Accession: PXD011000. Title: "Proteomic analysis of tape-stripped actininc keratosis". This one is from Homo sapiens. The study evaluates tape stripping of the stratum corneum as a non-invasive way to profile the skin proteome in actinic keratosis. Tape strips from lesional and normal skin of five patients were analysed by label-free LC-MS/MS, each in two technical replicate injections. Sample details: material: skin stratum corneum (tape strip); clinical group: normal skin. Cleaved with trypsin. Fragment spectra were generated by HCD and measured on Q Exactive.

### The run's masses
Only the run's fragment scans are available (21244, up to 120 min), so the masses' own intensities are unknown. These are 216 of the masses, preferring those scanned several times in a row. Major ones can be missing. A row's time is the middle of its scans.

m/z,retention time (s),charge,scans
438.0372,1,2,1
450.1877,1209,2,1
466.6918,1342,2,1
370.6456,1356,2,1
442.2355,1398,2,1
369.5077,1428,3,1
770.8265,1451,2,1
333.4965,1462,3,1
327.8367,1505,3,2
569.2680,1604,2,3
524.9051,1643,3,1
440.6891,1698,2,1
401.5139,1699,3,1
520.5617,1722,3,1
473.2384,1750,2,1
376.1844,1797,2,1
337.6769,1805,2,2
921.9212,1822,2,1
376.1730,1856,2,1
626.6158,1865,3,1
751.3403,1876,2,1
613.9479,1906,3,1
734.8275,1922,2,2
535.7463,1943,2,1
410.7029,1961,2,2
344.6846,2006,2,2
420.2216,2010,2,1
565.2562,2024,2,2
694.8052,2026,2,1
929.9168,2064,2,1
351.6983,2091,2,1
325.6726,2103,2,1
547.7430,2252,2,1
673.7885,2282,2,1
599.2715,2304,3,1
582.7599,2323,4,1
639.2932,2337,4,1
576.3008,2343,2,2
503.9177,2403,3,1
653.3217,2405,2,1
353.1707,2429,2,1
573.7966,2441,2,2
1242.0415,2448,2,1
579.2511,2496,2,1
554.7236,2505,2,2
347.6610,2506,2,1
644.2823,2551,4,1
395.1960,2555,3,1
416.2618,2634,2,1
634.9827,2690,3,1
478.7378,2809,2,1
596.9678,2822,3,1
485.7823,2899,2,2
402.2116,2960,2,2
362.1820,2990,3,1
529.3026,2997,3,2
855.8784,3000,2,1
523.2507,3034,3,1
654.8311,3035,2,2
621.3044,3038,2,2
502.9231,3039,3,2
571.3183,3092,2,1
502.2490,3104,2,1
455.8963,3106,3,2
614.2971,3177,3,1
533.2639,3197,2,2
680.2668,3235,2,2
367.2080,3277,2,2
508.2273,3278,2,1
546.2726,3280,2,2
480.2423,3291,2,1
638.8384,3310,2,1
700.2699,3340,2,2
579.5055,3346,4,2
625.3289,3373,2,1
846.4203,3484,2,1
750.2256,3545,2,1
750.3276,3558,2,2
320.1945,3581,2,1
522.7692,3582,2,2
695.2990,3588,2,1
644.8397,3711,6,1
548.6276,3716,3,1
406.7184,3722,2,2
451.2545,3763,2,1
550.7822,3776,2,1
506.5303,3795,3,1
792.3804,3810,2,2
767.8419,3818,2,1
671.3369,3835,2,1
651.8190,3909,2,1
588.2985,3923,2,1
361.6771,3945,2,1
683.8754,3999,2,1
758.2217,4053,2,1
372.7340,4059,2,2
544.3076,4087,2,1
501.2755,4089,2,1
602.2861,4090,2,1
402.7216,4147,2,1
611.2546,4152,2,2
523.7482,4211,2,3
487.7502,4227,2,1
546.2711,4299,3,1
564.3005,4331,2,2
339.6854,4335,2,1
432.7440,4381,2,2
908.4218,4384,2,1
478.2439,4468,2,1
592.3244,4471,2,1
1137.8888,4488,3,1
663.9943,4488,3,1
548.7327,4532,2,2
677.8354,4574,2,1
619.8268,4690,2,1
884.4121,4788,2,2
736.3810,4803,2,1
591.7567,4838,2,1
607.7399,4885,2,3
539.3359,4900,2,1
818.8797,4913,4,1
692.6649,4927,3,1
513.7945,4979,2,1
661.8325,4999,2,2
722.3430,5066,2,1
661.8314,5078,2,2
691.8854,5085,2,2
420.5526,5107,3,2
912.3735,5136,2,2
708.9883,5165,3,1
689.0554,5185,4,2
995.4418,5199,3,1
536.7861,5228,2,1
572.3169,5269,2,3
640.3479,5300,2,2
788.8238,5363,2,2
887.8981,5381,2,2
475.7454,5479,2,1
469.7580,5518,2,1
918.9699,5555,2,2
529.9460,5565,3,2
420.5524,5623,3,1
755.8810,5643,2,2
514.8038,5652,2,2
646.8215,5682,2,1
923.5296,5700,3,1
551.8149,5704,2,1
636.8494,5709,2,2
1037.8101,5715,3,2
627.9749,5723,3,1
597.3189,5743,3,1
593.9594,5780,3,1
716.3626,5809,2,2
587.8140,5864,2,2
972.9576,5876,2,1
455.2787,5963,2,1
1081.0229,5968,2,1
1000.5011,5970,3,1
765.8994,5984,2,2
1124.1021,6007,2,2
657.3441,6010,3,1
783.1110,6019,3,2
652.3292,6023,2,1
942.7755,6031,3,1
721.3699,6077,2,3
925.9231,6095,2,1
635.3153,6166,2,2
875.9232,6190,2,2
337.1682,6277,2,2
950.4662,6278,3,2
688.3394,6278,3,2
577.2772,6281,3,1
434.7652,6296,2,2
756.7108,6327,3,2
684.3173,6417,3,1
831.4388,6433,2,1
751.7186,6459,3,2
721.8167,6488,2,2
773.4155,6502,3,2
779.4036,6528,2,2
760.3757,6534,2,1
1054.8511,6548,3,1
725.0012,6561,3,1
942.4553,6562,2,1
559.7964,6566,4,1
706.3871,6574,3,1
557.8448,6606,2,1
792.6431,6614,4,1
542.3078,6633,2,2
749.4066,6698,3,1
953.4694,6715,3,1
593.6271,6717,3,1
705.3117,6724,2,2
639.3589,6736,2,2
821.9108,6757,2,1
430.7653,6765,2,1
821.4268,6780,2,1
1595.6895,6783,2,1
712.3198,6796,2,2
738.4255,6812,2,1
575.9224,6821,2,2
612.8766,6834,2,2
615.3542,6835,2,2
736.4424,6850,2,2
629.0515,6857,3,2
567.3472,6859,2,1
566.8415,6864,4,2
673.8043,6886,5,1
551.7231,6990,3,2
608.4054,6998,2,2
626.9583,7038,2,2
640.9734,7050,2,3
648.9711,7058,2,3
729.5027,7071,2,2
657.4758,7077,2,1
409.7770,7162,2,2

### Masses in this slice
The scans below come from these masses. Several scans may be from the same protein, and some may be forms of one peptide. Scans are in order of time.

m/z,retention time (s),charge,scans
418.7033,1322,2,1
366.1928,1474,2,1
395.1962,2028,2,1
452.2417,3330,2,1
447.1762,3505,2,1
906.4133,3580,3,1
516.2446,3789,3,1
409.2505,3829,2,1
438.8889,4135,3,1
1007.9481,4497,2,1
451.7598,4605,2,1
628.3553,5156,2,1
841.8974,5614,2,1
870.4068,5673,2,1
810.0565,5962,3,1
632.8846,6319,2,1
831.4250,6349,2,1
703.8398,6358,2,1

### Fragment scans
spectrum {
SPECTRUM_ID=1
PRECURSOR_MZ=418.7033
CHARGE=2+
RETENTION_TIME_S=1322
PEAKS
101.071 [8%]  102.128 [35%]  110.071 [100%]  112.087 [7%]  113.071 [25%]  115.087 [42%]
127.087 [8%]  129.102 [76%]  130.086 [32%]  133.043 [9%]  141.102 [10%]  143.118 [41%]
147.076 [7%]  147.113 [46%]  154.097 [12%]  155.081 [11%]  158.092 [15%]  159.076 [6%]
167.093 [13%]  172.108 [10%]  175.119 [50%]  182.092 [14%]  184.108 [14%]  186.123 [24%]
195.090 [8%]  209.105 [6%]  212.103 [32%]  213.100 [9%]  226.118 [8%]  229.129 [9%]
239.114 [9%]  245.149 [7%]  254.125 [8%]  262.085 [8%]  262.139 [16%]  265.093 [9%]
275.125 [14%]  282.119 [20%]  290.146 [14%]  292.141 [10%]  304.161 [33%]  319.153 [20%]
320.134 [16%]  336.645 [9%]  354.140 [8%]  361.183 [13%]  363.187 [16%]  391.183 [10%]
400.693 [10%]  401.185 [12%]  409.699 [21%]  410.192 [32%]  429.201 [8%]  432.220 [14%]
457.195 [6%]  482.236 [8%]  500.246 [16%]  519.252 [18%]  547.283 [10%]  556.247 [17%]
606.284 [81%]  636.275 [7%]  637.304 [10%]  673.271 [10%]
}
Peak labels: 101.071: a1 | 110.071: H immonium | 129.102: y1-H2O | 130.086: y1-NH3 | 147.113: y1 | 172.108: a2 | 182.092: b2-H2O | 262.139: y2 | 319.153: y5^2 | 320.134: b3-NH3 | 336.645: b6-H2O^2 | 354.140: int. HTD | 363.187: y3 | 409.699: precursor-H2O^2 | 410.192: precursor-NH3^2 | 457.195: b4-NH3 | 482.236: y4-H2O | 500.246: y4 | 637.304: y5 | 673.271: b6-NH3
Suggested sequence: QAHHTDK
Confidence in the match: very strong
Protein: Protein-glutamine gamma-glutamyltransferase E (TGM3, Q08188)

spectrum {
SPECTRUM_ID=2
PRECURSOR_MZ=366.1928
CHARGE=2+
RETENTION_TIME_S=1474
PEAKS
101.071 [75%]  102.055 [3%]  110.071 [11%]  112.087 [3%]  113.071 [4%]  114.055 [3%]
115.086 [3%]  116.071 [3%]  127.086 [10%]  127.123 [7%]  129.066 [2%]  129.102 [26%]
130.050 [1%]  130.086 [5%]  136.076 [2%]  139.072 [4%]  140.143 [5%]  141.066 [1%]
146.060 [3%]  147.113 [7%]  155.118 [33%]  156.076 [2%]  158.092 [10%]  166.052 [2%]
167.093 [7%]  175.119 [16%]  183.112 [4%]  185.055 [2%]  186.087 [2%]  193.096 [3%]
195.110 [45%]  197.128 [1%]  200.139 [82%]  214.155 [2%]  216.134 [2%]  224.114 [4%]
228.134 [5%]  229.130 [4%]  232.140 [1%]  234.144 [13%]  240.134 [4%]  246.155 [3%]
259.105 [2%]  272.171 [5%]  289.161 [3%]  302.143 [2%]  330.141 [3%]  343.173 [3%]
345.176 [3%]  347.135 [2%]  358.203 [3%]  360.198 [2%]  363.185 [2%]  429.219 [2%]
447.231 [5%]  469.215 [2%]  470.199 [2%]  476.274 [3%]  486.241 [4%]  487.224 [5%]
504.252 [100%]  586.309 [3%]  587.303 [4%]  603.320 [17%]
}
Peak labels: 101.071: a1 | 112.087: R-NH3 immonium | 129.066: b1 | 158.092: y1-NH3 | 175.119: y1 | 186.087: int. NA | 200.139: a2 | 228.134: b2 | 229.130: y2-NH3 | 246.155: y2 | 259.105: int. GSN | 330.141: int. GSNA | 343.173: y3-NH3 | 360.198: y3 | 429.219: y4-H2O | 447.231: y4 | 486.241: y5-H2O | 487.224: y5-NH3 | 504.252: y5 | 603.320: y6
Suggested sequence: (cam)-AVGSNAR
Confidence in the match: strong
Protein: Protein-glutamine gamma-glutamyltransferase E (TGM3, Q08188)

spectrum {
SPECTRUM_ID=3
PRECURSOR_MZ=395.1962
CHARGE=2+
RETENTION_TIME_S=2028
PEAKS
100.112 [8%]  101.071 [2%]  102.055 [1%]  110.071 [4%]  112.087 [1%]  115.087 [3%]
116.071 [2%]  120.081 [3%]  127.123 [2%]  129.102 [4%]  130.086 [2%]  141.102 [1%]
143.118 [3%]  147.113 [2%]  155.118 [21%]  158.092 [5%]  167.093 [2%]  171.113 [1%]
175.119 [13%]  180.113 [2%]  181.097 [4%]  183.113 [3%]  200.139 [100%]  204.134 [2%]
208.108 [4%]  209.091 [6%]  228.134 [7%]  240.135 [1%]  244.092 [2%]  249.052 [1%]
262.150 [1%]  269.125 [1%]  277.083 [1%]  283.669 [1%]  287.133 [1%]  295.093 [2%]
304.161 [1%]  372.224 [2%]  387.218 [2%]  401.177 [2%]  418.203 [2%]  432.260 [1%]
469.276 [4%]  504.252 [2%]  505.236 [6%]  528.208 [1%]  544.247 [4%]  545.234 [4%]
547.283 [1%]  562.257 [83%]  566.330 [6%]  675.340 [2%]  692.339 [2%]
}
Peak labels: 102.055: E immonium | 112.087: R-NH3 immonium | 143.118: int. LG-CO | 158.092: y1-NH3 | 171.113: int. LG | 175.119: y1 | 200.139: a2 | 228.134: b2 | 244.092: int. NE | 287.133: y2-NH3 | 304.161: y2 | 401.177: y3-NH3 | 418.203: y3 | 505.236: y4 | 544.247: y5-H2O | 545.234: y5-NH3 | 562.257: y5 | 675.340: y6
Suggested sequence: (cam)-GLGSNER
Confidence in the match: strong
Protein: Protein-glutamine gamma-glutamyltransferase E (TGM3, Q08188)

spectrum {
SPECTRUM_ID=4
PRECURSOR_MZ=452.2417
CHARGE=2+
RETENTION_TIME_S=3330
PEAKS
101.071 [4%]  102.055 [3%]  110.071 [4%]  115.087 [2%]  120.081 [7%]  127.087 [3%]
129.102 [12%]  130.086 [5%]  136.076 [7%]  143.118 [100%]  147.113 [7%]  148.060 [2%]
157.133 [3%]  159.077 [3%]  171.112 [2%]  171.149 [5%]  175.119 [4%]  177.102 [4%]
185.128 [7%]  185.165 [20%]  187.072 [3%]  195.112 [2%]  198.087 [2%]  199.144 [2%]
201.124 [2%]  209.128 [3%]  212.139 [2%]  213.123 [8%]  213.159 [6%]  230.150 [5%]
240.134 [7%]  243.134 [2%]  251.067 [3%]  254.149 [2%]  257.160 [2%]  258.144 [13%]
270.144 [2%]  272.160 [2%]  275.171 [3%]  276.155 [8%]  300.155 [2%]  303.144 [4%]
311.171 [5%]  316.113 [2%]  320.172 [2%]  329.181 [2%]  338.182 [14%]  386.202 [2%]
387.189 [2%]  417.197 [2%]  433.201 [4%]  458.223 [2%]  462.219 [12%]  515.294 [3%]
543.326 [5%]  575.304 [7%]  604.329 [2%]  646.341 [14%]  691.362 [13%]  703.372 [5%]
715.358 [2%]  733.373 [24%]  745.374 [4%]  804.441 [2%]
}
Peak labels: 102.055: E immonium | 129.102: y1-H2O | 130.086: y1-NH3 | 143.118: a1 | 147.113: y1 | 157.133: int. AL-CO | 159.077: int. SA | 171.112: b1 | 185.128: int. AL | 187.072: int. GE | 230.150: a2 | 240.134: b2-H2O | 254.149: int. SAL-H2O | 258.144: b2 | 272.160: int. SAL | 276.155: y2 | 300.155: int. LGE | 311.171: b3-H2O | 316.113: int. GEE | 329.181: b3 | 387.189: y3-H2O | 462.219: y4 | 575.304: y5 | 646.341: y6 | 715.358: y7-H2O | 733.373: y7
Suggested sequence: (cam)-ISALGEEK
Confidence in the match: strong
Protein: Protein-glutamine gamma-glutamyltransferase 5 (TGM5, O43548)

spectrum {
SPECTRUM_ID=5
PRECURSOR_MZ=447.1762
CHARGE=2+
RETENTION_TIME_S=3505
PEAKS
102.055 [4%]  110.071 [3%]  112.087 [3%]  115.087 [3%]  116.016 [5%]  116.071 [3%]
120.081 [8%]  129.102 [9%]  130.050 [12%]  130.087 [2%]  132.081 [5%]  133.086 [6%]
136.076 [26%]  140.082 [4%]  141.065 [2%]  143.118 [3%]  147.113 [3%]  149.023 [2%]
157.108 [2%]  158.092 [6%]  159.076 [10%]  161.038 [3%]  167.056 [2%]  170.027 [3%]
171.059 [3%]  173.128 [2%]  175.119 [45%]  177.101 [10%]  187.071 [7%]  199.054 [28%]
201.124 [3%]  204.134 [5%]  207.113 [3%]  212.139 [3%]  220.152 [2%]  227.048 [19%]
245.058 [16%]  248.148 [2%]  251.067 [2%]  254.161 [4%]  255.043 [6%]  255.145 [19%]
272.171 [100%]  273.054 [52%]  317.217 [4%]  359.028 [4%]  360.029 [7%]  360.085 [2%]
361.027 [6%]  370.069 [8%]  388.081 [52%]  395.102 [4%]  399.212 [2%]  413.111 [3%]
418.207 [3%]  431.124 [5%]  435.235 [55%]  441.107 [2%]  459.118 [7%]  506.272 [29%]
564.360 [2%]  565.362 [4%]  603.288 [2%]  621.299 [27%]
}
Peak labels: 102.055: E immonium | 112.087: R-NH3 immonium | 116.016: a1 | 136.076: Y immonium | 157.108: y1-H2O | 158.092: y1-NH3 | 159.076: int. DA-CO | 175.119: y1 | 187.071: int. DA | 245.058: a2 | 254.161: y2-H2O | 255.043: b2-H2O | 255.145: y2-NH3 | 272.171: y2 | 273.054: b2 | 360.085: a3 | 370.069: b3-H2O | 388.081: b3 | 418.207: y3-NH3 | 431.124: a4 | 435.235: y3 | 441.107: b4-H2O | 459.118: b4 | 506.272: y4 | 603.288: y5-H2O | 621.299: y5
Suggested sequence: C(pyrocam)EDAYPR
Confidence in the match: moderate
Protein: Kallikrein-5 (KLK5, Q9Y337), if the peptide is right

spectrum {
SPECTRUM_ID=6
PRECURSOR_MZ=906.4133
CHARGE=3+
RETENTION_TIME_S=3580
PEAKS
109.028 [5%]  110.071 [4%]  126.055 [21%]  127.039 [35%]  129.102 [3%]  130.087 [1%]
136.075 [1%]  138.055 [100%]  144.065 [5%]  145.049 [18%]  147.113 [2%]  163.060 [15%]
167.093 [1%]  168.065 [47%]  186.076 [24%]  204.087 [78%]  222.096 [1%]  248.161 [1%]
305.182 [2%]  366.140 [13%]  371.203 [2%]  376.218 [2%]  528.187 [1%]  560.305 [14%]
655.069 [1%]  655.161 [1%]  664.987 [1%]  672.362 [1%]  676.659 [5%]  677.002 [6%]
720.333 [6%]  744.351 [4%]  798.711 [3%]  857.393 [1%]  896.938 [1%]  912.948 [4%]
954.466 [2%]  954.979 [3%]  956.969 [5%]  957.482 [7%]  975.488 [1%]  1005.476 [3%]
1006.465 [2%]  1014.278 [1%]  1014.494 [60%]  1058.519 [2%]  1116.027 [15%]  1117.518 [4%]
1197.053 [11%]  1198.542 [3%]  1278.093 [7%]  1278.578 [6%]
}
Peak labels: 110.071: H immonium | 129.102: y1-H2O | 130.087: y1-NH3 | 138.055: HexNAc fragment | 144.065: HexNAc fragment | 147.113: y1 | 168.065: HexNAc-2H2O | 186.076: HexNAc-H2O | 204.087: HexNAc | 248.161: y2 | 305.182: y3 | 366.140: HexHexNAc | 371.203: b3 | 376.218: y4 | 528.187: Hex2HexNAc | 560.305: y6 | 676.659: Y1^3 | 720.333: y7 | 744.351: Y2^3 | 857.393: y8 | 912.948: Y0^2 | 1014.494: Y1^2 | 1116.027: Y2^2 | 1197.053: Y3^2 | 1278.093: Y4^2
Suggested sequence: DVRPIN(HexNAc2Hex3)VSSHC(cam)PSAGTK
Confidence in the match: strong
Protein: Kallikrein-5 (KLK5, Q9Y337)

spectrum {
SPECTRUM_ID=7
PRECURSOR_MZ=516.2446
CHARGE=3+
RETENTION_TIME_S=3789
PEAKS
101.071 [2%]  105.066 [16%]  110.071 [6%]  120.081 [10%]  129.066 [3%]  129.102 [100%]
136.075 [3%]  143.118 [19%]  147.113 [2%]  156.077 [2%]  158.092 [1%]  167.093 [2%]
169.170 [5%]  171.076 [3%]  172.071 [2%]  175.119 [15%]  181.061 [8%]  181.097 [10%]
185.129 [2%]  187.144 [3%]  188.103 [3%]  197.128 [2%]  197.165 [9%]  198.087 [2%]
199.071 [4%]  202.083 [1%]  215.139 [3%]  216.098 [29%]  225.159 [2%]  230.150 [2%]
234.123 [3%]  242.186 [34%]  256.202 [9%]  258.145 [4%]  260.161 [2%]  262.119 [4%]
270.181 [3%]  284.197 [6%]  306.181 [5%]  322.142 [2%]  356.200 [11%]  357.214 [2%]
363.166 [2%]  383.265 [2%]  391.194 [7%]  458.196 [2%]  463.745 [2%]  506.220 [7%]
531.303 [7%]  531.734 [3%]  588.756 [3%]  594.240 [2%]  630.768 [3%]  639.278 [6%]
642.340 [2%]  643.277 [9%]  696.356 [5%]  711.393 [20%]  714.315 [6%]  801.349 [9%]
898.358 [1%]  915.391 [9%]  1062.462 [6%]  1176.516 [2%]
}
Peak labels: 110.071: H immonium | 120.081: F immonium | 129.102: a1 | 158.092: y1-NH3 | 175.119: y1 | 187.144: int. IT-CO | 188.103: int. TN-CO | 197.128: int. IT-H2O | 198.087: int. TN-H2O | 202.083: int. NS | 215.139: int. IT | 216.098: int. TN | 234.123: int. NF-CO | 242.186: a2 | 262.119: int. NF | 270.181: b2 | 322.142: y5^2 | 363.166: int. TNF | 391.194: y3 | 458.196: y8^2 | 506.220: y4 | 531.734: y9^2 | 588.756: y10^2 | 630.768: y11-NH3^2 | 639.278: y11^2 | 643.277: y5 | 714.315: y6 | 801.349: y7 | 898.358: y8-NH3 | 915.391: y8 | 1062.462: y9
Suggested sequence: (cam)-VITNFNSAHDTDR
Confidence in the match: moderate
Protein: Protein-glutamine gamma-glutamyltransferase E (TGM3, Q08188), if the peptide is right

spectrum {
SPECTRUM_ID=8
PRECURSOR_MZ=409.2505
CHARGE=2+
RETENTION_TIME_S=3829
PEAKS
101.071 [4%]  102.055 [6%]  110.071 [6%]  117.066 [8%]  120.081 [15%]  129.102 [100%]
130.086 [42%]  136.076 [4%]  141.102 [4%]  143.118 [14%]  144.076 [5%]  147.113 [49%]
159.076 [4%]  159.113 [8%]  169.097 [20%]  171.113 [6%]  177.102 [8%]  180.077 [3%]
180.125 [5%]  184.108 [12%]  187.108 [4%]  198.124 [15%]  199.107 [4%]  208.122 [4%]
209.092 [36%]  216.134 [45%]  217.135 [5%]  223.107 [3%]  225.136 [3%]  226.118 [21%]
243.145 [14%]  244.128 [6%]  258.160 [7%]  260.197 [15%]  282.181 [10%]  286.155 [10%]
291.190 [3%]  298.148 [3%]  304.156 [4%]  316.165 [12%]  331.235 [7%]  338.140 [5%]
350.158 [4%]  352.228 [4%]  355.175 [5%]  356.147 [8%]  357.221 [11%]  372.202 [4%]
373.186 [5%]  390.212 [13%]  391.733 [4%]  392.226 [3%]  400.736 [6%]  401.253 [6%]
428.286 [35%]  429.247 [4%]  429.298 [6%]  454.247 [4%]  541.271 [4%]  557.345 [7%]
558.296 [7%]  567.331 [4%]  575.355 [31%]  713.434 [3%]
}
Peak labels: 120.081: F immonium | 129.102: y1-H2O | 130.086: y1-NH3 | 147.113: y1 | 225.136: b2-H2O | 226.118: b2-NH3 | 243.145: b2 | 260.197: y2 | 282.181: int. PAI | 316.165: int. FPA | 331.235: y3 | 352.228: y6^2 | 372.202: b3-H2O | 373.186: b3-NH3 | 390.212: b3 | 400.736: precursor-NH3^2 | 428.286: y4 | 429.247: int. FPAI | 541.271: b5-NH3 | 575.355: y5
Suggested sequence: NKFPAIK
Confidence in the match: very strong
Protein: Protein-glutamine gamma-glutamyltransferase E (TGM3, Q08188)

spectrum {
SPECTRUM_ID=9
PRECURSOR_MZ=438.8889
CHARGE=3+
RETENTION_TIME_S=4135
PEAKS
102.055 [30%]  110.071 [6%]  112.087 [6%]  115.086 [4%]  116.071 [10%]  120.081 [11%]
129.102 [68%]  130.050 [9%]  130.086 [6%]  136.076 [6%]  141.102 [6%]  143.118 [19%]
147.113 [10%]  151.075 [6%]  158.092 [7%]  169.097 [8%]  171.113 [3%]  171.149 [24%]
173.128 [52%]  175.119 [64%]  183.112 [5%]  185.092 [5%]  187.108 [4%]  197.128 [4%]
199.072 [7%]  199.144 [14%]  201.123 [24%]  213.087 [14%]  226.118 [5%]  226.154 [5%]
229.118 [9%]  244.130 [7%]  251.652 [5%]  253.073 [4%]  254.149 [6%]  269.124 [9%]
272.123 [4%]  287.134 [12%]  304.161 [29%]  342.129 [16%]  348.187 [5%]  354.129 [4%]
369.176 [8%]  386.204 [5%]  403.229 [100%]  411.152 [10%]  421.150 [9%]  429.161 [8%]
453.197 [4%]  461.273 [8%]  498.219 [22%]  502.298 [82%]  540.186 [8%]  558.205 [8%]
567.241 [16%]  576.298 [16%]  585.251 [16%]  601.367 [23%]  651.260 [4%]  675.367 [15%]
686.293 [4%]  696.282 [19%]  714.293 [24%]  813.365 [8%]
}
Peak labels: 102.055: E immonium | 112.087: R-NH3 immonium | 129.102: a1 | 158.092: y1-NH3 | 171.149: int. VV-CO | 175.119: y1 | 185.092: int. PD-CO | 199.144: int. VV | 201.123: int. EV-CO | 213.087: int. PD | 226.154: a2 | 229.118: int. EV | 251.652: y4^2 | 254.149: b2 | 287.134: y2-NH3 | 304.161: y2 | 342.129: int. PDE | 369.176: b3 | 386.204: y3-NH3 | 403.229: y3 | 429.161: int. PDES | 498.219: b4 | 502.298: y4 | 558.205: int. PDESE | 567.241: b5-H2O | 585.251: b5 | 601.367: y5 | 696.282: b6-H2O | 714.293: b6 | 813.365: b7
Suggested sequence: (cam)-VPDESEVVVER
Confidence in the match: moderate
Protein: Protein-glutamine gamma-glutamyltransferase E (TGM3, Q08188), if the peptide is right

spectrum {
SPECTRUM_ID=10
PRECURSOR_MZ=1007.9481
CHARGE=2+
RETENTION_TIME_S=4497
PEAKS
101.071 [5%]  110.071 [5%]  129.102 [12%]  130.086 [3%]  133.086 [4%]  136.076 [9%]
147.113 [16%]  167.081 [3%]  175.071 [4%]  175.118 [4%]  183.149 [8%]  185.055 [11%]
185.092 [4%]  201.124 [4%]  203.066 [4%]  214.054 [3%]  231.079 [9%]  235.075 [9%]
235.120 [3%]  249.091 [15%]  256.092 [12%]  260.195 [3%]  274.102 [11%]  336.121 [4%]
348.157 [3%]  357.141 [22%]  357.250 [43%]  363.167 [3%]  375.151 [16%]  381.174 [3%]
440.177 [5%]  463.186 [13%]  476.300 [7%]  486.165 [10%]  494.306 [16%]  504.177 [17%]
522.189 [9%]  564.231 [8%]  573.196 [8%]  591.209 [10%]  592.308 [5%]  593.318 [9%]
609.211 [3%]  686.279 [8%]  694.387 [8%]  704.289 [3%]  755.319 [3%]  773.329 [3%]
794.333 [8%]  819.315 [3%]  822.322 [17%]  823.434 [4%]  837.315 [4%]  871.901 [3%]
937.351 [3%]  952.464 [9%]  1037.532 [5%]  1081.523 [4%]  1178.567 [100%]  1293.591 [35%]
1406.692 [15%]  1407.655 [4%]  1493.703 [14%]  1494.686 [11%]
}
Peak labels: 110.071: H immonium | 129.102: y1-H2O | 130.086: y1-NH3 | 147.113: y1 | 175.071: a2 | 185.055: b2-H2O | 201.124: int. SL | 203.066: b2 | 231.079: int. TM(ox)-H2O | 235.075: int. M(ox)S | 235.120: int. HP | 249.091: int. TM(ox) | 256.092: b3-H2O | 260.195: y2 | 274.102: b3 | 336.121: int. TM(ox)S | 348.157: int. M(ox)SL | 357.141: b4-H2O | 357.250: y3 | 375.151: b4 | 463.186: int. M(ox)SLD | 476.300: y4-H2O | 494.306: y4 | 504.177: b5-H2O | 522.189: b5 | 591.209: b6-H2O | 609.211: b6 | 694.387: y6 | 704.289: b7-H2O | 773.329: b8-CH4SO | 819.315: b8-H2O | 823.434: y7 | 837.315: b8 | 952.464: y8 | 1081.523: y9 | 1178.567: y10 | 1293.591: y11 | 1406.692: y12 | 1493.703: y13
Suggested sequence: DSATM(ox)SLDPEEEAEHPIK
Confidence in the match: very strong
Protein: Protein-glutamine gamma-glutamyltransferase E (TGM3, Q08188)

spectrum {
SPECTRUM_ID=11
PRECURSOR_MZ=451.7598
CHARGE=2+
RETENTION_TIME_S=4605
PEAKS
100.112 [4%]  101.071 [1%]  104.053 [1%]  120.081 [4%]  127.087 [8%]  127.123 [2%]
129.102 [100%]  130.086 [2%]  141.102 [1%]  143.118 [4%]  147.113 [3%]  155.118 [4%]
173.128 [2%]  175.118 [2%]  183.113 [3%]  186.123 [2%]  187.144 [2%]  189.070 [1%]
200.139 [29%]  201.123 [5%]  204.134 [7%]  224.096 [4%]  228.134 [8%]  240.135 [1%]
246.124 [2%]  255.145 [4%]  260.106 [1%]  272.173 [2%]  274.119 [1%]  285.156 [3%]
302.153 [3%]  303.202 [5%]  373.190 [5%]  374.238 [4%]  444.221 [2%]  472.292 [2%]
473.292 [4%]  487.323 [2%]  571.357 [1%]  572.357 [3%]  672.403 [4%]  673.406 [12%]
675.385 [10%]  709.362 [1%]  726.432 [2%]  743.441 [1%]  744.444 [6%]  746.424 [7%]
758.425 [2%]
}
Peak labels: 104.053: M immonium | 129.102: a1 | 130.086: y1-NH3 | 147.113: y1 | 186.123: y2-H2O | 189.070: int. GM | 200.139: a2 | 204.134: y2 | 228.134: b2 | 260.106: int. AGM | 285.156: b3 | 302.153: int. GML | 303.202: y3 | 373.190: int. AGML | 374.238: y4 | 487.323: y5 | 675.385: y7 | 746.424: y8
Suggested sequence: (cam)-VAGMLAVGK
Confidence in the match: strong
Protein: Protein-glutamine gamma-glutamyltransferase E (TGM3, Q08188)

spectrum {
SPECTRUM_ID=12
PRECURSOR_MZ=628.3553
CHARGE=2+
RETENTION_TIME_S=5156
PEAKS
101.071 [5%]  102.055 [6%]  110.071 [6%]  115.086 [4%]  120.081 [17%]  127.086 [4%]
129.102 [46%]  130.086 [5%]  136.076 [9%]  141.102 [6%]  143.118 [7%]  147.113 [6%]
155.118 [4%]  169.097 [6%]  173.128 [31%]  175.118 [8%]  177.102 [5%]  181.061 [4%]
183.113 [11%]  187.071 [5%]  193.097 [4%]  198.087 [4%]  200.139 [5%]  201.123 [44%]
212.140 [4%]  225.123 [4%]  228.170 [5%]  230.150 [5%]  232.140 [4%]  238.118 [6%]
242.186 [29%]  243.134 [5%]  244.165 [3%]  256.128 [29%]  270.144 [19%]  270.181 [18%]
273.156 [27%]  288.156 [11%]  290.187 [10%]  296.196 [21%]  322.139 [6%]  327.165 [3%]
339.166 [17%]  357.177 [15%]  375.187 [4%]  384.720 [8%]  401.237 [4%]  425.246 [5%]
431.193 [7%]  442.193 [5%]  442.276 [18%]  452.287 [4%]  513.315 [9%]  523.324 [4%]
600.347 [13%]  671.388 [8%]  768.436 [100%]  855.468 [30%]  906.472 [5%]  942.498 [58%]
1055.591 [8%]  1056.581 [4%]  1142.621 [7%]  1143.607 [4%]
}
Peak labels: 141.102: int. PA-CO | 169.097: int. PA | 173.128: a2 | 175.118: y1 | 183.113: b2-H2O | 201.123: b2 | 232.140: y2 | 238.118: int. SPA-H2O | 256.128: int. SPA | 270.144: int. SIS-H2O | 288.156: int. SIS | 296.196: b3-H2O | 327.165: int. PASA | 375.187: int. SISS | 384.720: y8^2 | 401.237: b4 | 425.246: y4-NH3 | 442.276: y4 | 513.315: y5 | 600.347: y6 | 671.388: y7 | 768.436: y8 | 855.468: y9 | 942.498: y10 | 1055.591: y11 | 1142.621: y12
Suggested sequence: ISISSPASAPIGR
Confidence in the match: very strong
Protein: Protein-glutamine gamma-glutamyltransferase E (TGM3, Q08188)

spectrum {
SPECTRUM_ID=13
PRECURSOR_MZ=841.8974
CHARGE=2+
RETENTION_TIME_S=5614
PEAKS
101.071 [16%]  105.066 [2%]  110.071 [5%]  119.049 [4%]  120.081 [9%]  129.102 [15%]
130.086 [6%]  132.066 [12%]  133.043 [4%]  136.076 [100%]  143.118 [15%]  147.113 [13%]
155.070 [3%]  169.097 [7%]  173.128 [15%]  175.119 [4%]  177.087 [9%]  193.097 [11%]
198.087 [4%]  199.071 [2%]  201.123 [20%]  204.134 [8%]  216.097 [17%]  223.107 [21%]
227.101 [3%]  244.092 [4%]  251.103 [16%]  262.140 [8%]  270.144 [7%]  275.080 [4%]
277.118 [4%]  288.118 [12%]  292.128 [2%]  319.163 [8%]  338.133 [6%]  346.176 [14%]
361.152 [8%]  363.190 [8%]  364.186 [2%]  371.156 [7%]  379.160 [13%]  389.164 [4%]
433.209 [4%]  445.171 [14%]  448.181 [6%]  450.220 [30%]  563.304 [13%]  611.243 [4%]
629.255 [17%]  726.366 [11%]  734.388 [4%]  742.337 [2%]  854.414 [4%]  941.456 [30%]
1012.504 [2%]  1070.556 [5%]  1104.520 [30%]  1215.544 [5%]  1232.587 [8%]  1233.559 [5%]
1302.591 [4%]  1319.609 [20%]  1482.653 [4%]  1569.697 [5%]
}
Peak labels: 101.071: Q immonium | 129.102: y1-H2O | 130.086: y1-NH3 | 136.076: Y immonium | 147.113: y1 | 173.128: a2 | 198.087: int. SQ-H2O | 201.123: b2 | 216.097: int. SQ | 223.107: int. SY-CO | 251.103: int. SY | 262.140: y2 | 292.128: int. QY | 338.133: int. SYS | 346.176: b3-H2O | 361.152: int. YSQ-H2O | 363.190: y3 | 364.186: b3 | 379.160: int. YSQ | 433.209: b4-H2O | 450.220: y4 | 563.304: y5 | 726.366: y6 | 742.337: b6 | 941.456: y8 | 1104.520: y9 | 1232.587: y10 | 1302.591: b11-H2O | 1319.609: y11 | 1569.697: y13
Suggested sequence: ISYSQYSQYLSTDK
Confidence in the match: very strong
Protein: Protein-glutamine gamma-glutamyltransferase 5 (TGM5, O43548)

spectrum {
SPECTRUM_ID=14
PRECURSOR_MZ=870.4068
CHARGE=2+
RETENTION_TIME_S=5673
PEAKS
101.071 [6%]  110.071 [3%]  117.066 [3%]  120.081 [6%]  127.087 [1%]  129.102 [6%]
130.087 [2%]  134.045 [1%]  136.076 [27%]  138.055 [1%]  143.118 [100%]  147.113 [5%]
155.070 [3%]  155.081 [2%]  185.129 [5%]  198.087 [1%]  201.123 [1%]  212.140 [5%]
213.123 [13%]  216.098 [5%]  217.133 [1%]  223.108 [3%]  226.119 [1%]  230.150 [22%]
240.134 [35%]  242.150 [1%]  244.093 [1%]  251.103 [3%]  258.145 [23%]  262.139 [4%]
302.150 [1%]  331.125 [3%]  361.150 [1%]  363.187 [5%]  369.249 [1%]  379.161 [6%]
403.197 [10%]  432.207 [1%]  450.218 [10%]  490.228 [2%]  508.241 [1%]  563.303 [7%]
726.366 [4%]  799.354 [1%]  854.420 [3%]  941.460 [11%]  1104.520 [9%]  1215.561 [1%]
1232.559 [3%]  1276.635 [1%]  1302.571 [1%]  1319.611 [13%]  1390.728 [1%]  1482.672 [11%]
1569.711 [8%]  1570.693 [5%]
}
Compared with scan 13, the neutral mass is about 57.02 Da heavier. Recurring here: scan 13's y3, y4, y5, y6, y8, y9, y11 and y13. Moved by the same mass: scan 13's b2 to 258.145, b6 to 799.354.
Peak labels: 101.071: Q immonium | 129.102: y1-H2O | 130.087: y1-NH3 | 136.076: Y immonium | 143.118: a1 | 147.113: y1 | 198.087: int. SQ-H2O | 201.123: int. LS | 216.098: int. SQ | 223.108: int. SY-CO | 230.150: a2 | 240.134: b2-H2O | 251.103: int. SY | 258.145: b2 | 262.139: y2 | 361.150: int. YSQ-H2O | 363.187: y3 | 379.161: int. YSQ | 403.197: b3-H2O | 432.207: y4-H2O | 450.218: y4 | 490.228: b4-H2O | 508.241: b4 | 563.303: y5 | 726.366: y6 | 799.354: b6 | 854.420: y7 | 941.460: y8 | 1104.520: y9 | 1215.561: y10-NH3 | 1302.571: y11-NH3 | 1319.611: y11 | 1482.672: y12 | 1569.711: y13
Suggested sequence: (cam)-ISYSQYSQYLSTDK
Confidence in the match: strong
Protein: Protein-glutamine gamma-glutamyltransferase 5 (TGM5, O43548)

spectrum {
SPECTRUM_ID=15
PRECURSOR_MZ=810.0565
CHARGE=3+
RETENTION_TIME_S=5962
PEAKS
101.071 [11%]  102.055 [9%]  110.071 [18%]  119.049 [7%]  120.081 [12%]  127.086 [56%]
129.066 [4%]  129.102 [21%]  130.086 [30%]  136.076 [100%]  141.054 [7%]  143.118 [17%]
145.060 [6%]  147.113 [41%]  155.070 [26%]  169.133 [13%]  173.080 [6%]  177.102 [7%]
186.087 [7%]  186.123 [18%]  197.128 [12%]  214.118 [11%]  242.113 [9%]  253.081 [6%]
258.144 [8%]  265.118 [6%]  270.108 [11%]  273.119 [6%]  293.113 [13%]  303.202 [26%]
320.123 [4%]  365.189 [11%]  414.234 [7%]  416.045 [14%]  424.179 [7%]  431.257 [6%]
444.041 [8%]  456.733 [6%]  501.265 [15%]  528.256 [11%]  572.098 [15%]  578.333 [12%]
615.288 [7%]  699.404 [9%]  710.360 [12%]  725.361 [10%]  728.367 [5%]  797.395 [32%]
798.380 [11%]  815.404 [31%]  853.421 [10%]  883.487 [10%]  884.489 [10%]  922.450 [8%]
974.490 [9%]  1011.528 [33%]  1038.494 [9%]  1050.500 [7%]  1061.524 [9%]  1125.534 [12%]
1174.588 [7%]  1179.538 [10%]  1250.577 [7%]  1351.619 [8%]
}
Peak labels: 101.071: Q immonium | 102.055: E immonium | 110.071: H immonium | 120.081: F immonium | 129.102: y1-H2O | 130.086: y1-NH3 | 136.076: Y immonium | 143.118: a1 | 145.060: int. SG | 147.113: y1 | 169.133: int. PV-CO | 186.087: int. GQ | 197.128: int. PV | 265.118: int. YE-CO | 273.119: int. SGQ | 293.113: int. YE | 303.202: y3 | 365.189: b3 | 414.234: y4-NH3 | 431.257: y4 | 456.733: b8^2 | 528.256: b4 | 578.333: y5 | 615.288: b5 | 710.360: b6-H2O | 725.361: y6 | 728.367: b6 | 797.395: b7-H2O | 798.380: y14-H2O^2 | 815.404: b7 | 853.421: y7 | 1011.528: b9 | 1038.494: y9 | 1125.534: y10 | 1174.588: b10
Suggested sequence: (cam)-LGHYSLSPVYESGQQM(ox)FQGVK
Confidence in the match: weak
Lower-ranked matches: LGH(cam)YSLSPVYESGQQM(ox)FQGVK, very weak
Protein: Kallikrein-5 (KLK5, Q9Y337), if the peptide is right

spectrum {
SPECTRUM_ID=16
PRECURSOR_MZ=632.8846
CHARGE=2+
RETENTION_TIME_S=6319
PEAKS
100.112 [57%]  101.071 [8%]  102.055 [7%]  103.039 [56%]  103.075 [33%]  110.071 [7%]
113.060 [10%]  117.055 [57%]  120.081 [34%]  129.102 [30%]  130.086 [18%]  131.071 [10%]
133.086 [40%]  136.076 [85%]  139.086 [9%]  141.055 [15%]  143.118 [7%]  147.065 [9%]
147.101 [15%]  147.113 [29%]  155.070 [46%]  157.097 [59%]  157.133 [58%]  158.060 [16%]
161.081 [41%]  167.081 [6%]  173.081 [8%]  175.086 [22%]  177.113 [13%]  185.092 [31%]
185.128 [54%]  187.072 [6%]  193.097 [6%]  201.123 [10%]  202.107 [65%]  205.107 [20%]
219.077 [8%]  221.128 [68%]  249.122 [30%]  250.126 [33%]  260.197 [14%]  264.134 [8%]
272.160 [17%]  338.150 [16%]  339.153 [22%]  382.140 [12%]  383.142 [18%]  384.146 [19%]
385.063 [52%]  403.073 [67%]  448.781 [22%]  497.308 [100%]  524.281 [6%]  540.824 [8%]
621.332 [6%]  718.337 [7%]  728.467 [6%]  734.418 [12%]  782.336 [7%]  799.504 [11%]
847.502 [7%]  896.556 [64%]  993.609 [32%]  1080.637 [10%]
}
Peak labels: 101.071: Q immonium | 129.102: y1-H2O | 130.086: y1-NH3 | 147.113: y1 | 157.133: a2 | 185.128: b2 | 260.197: y2 | 272.160: b3 | 448.781: y8^2 | 497.308: y9^2 | 524.281: int. PAQNL | 540.824: y10^2 | 621.332: int. PPAQNL | 728.467: y6 | 799.504: y7 | 896.556: y8 | 993.609: y9 | 1080.637: y10
Suggested sequence: ALSPPAQNLLLK
Confidence in the match: very strong
Protein: Lysosomal acid glucosylceramidase (GBA1, P04062)

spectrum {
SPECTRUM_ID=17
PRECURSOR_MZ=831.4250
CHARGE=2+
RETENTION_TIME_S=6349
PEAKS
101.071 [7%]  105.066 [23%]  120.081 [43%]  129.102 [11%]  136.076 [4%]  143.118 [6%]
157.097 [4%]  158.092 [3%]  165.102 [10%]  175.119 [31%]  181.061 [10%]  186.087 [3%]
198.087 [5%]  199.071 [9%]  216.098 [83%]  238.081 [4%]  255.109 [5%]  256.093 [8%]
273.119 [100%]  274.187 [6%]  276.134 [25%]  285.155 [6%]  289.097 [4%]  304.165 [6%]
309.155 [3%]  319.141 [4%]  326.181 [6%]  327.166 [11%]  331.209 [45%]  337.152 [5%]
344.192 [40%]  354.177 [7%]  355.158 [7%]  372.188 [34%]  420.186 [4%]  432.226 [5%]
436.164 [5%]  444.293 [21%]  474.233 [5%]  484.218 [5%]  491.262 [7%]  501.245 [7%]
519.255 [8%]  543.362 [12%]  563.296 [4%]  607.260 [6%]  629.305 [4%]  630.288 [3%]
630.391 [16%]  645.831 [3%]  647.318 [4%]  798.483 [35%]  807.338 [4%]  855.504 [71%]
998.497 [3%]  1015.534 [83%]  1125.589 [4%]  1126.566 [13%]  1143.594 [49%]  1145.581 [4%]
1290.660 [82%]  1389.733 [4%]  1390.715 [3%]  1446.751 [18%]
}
Peak labels: 101.071: Q immonium | 120.081: F immonium | 129.102: int. GV-CO | 157.097: int. GV | 158.092: y1-NH3 | 175.119: y1 | 186.087: int. QG | 198.087: b2-H2O | 199.071: b2-NH3 | 216.098: b2 | 255.109: b3-H2O | 256.093: b3-NH3 | 273.119: b3 | 274.187: y2 | 276.134: int. FQ | 285.155: int. QGV | 289.097: int. QC(cam) | 304.165: int. GVF | 331.209: y3 | 344.192: a4 | 354.177: b4-H2O | 355.158: b4-NH3 | 372.188: b4 | 432.226: int. QGVF | 436.164: int. FQC(cam) | 444.293: y4 | 491.262: a5 | 501.245: b5-H2O | 519.255: b5 | 543.362: y5 | 563.296: y11-H2O^2 | 629.305: b6-H2O | 630.288: b6-NH3 | 630.391: y6 | 645.831: y12^2 | 647.318: b6 | 798.483: y8 | 807.338: b7 | 855.504: y9 | 1015.534: y10 | 1125.589: y11-H2O | 1126.566: y11-NH3 | 1143.594: y11 | 1290.660: y12 | 1389.733: y13 | 1446.751: y14
Suggested sequence: SQGVFQC(cam)GPASVIGVR
Confidence in the match: very strong
Protein: Protein-glutamine gamma-glutamyltransferase E (TGM3, Q08188)

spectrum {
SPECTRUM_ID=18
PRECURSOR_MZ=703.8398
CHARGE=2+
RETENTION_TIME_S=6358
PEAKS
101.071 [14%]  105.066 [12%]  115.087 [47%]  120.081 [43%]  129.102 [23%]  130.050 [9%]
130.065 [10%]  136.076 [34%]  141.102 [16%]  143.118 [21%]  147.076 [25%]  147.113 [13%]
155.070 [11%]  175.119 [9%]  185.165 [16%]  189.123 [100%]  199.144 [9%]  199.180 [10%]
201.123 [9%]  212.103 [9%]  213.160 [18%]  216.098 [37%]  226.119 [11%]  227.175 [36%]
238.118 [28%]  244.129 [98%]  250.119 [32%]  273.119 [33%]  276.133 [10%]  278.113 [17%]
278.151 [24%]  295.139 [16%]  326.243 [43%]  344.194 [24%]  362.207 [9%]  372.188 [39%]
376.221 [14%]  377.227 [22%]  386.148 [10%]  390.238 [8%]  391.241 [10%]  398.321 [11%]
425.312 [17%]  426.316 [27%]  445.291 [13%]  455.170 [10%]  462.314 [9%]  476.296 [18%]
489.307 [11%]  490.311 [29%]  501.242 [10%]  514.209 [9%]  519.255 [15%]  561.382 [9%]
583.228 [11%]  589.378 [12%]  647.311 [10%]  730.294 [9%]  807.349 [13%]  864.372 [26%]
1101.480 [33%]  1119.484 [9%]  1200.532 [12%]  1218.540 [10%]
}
Against scan 17, the neutral mass is about 255.17 Da lighter. Shared peaks include that scan's b2, b3, b4, b5, b6 and b7. Moved by the same mass: that scan's y4 to 189.123 (y2 here).
Peak labels: 101.071: Q immonium | 120.081: F immonium | 189.123: y2 | 216.098: b2 | 226.119: int. GPA | 273.119: b3 | 344.194: a4 | 372.188: b4 | 386.148: int. C(cam)GPA | 501.242: b5-H2O | 519.255: b5 | 647.311: b6 | 807.349: b7 | 864.372: b8 | 1101.480: b11-H2O | 1119.484: b11 | 1200.532: b12-H2O | 1218.540: b12
Suggested sequence: SQGVFQC(cam)GPASVIG
Confidence in the match: very strong
Protein: Protein-glutamine gamma-glutamyltransferase E (TGM3, Q08188)

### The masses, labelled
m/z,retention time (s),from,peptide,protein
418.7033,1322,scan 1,QAHHTDK,TGM3
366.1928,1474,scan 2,(cam)-AVGSNAR,TGM3
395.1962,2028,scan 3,(cam)-GLGSNER,TGM3
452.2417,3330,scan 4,(cam)-ISALGEEK,TGM5
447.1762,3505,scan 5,C(pyrocam)EDAYPR (uncertain),"KLK5, if the peptide is right"
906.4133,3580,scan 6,DVRPIN(HexNAc2Hex3)VSSHC(cam)PSAGTK,KLK5
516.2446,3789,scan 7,(cam)-VITNFNSAHDTDR (uncertain),"TGM3, if the peptide is right"
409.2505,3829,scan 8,NKFPAIK,TGM3
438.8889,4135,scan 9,(cam)-VPDESEVVVER (uncertain),"TGM3, if the peptide is right"
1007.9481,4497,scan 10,DSATM(ox)SLDPEEEAEHPIK,TGM3
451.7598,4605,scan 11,(cam)-VAGMLAVGK,TGM3
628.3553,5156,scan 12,ISISSPASAPIGR,TGM3
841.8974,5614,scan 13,ISYSQYSQYLSTDK,TGM5
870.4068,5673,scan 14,(cam)-ISYSQYSQYLSTDK,TGM5
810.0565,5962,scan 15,(cam)-LGHYSLSPVYESGQQM(ox)FQGVK (only a guess),"KLK5, if the peptide is right"
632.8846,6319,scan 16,ALSPPAQNLLLK,GBA1
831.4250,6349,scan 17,SQGVFQC(cam)GPASVIGVR,TGM3
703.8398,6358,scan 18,SQGVFQC(cam)GPASVIG,TGM3

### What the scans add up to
- Scans 1, 2, 3, 8, 10, 11, 12, 17 and 18: 9 peptides of Protein-glutamine gamma-glutamyltransferase E (TGM3, Q08188). These scans cover residues 18-24, 47-53, 98-110, 361-376, 427-433, 489-497, 537-554 and 678-684 of its 693 residues. Scans 7 and 9 may belong here too.
- Scans 4, 13 and 14: 2 peptides of Protein-glutamine gamma-glutamyltransferase 5 (TGM5, O43548). These scans cover residues 579-592 and 596-603 of its 720 residues.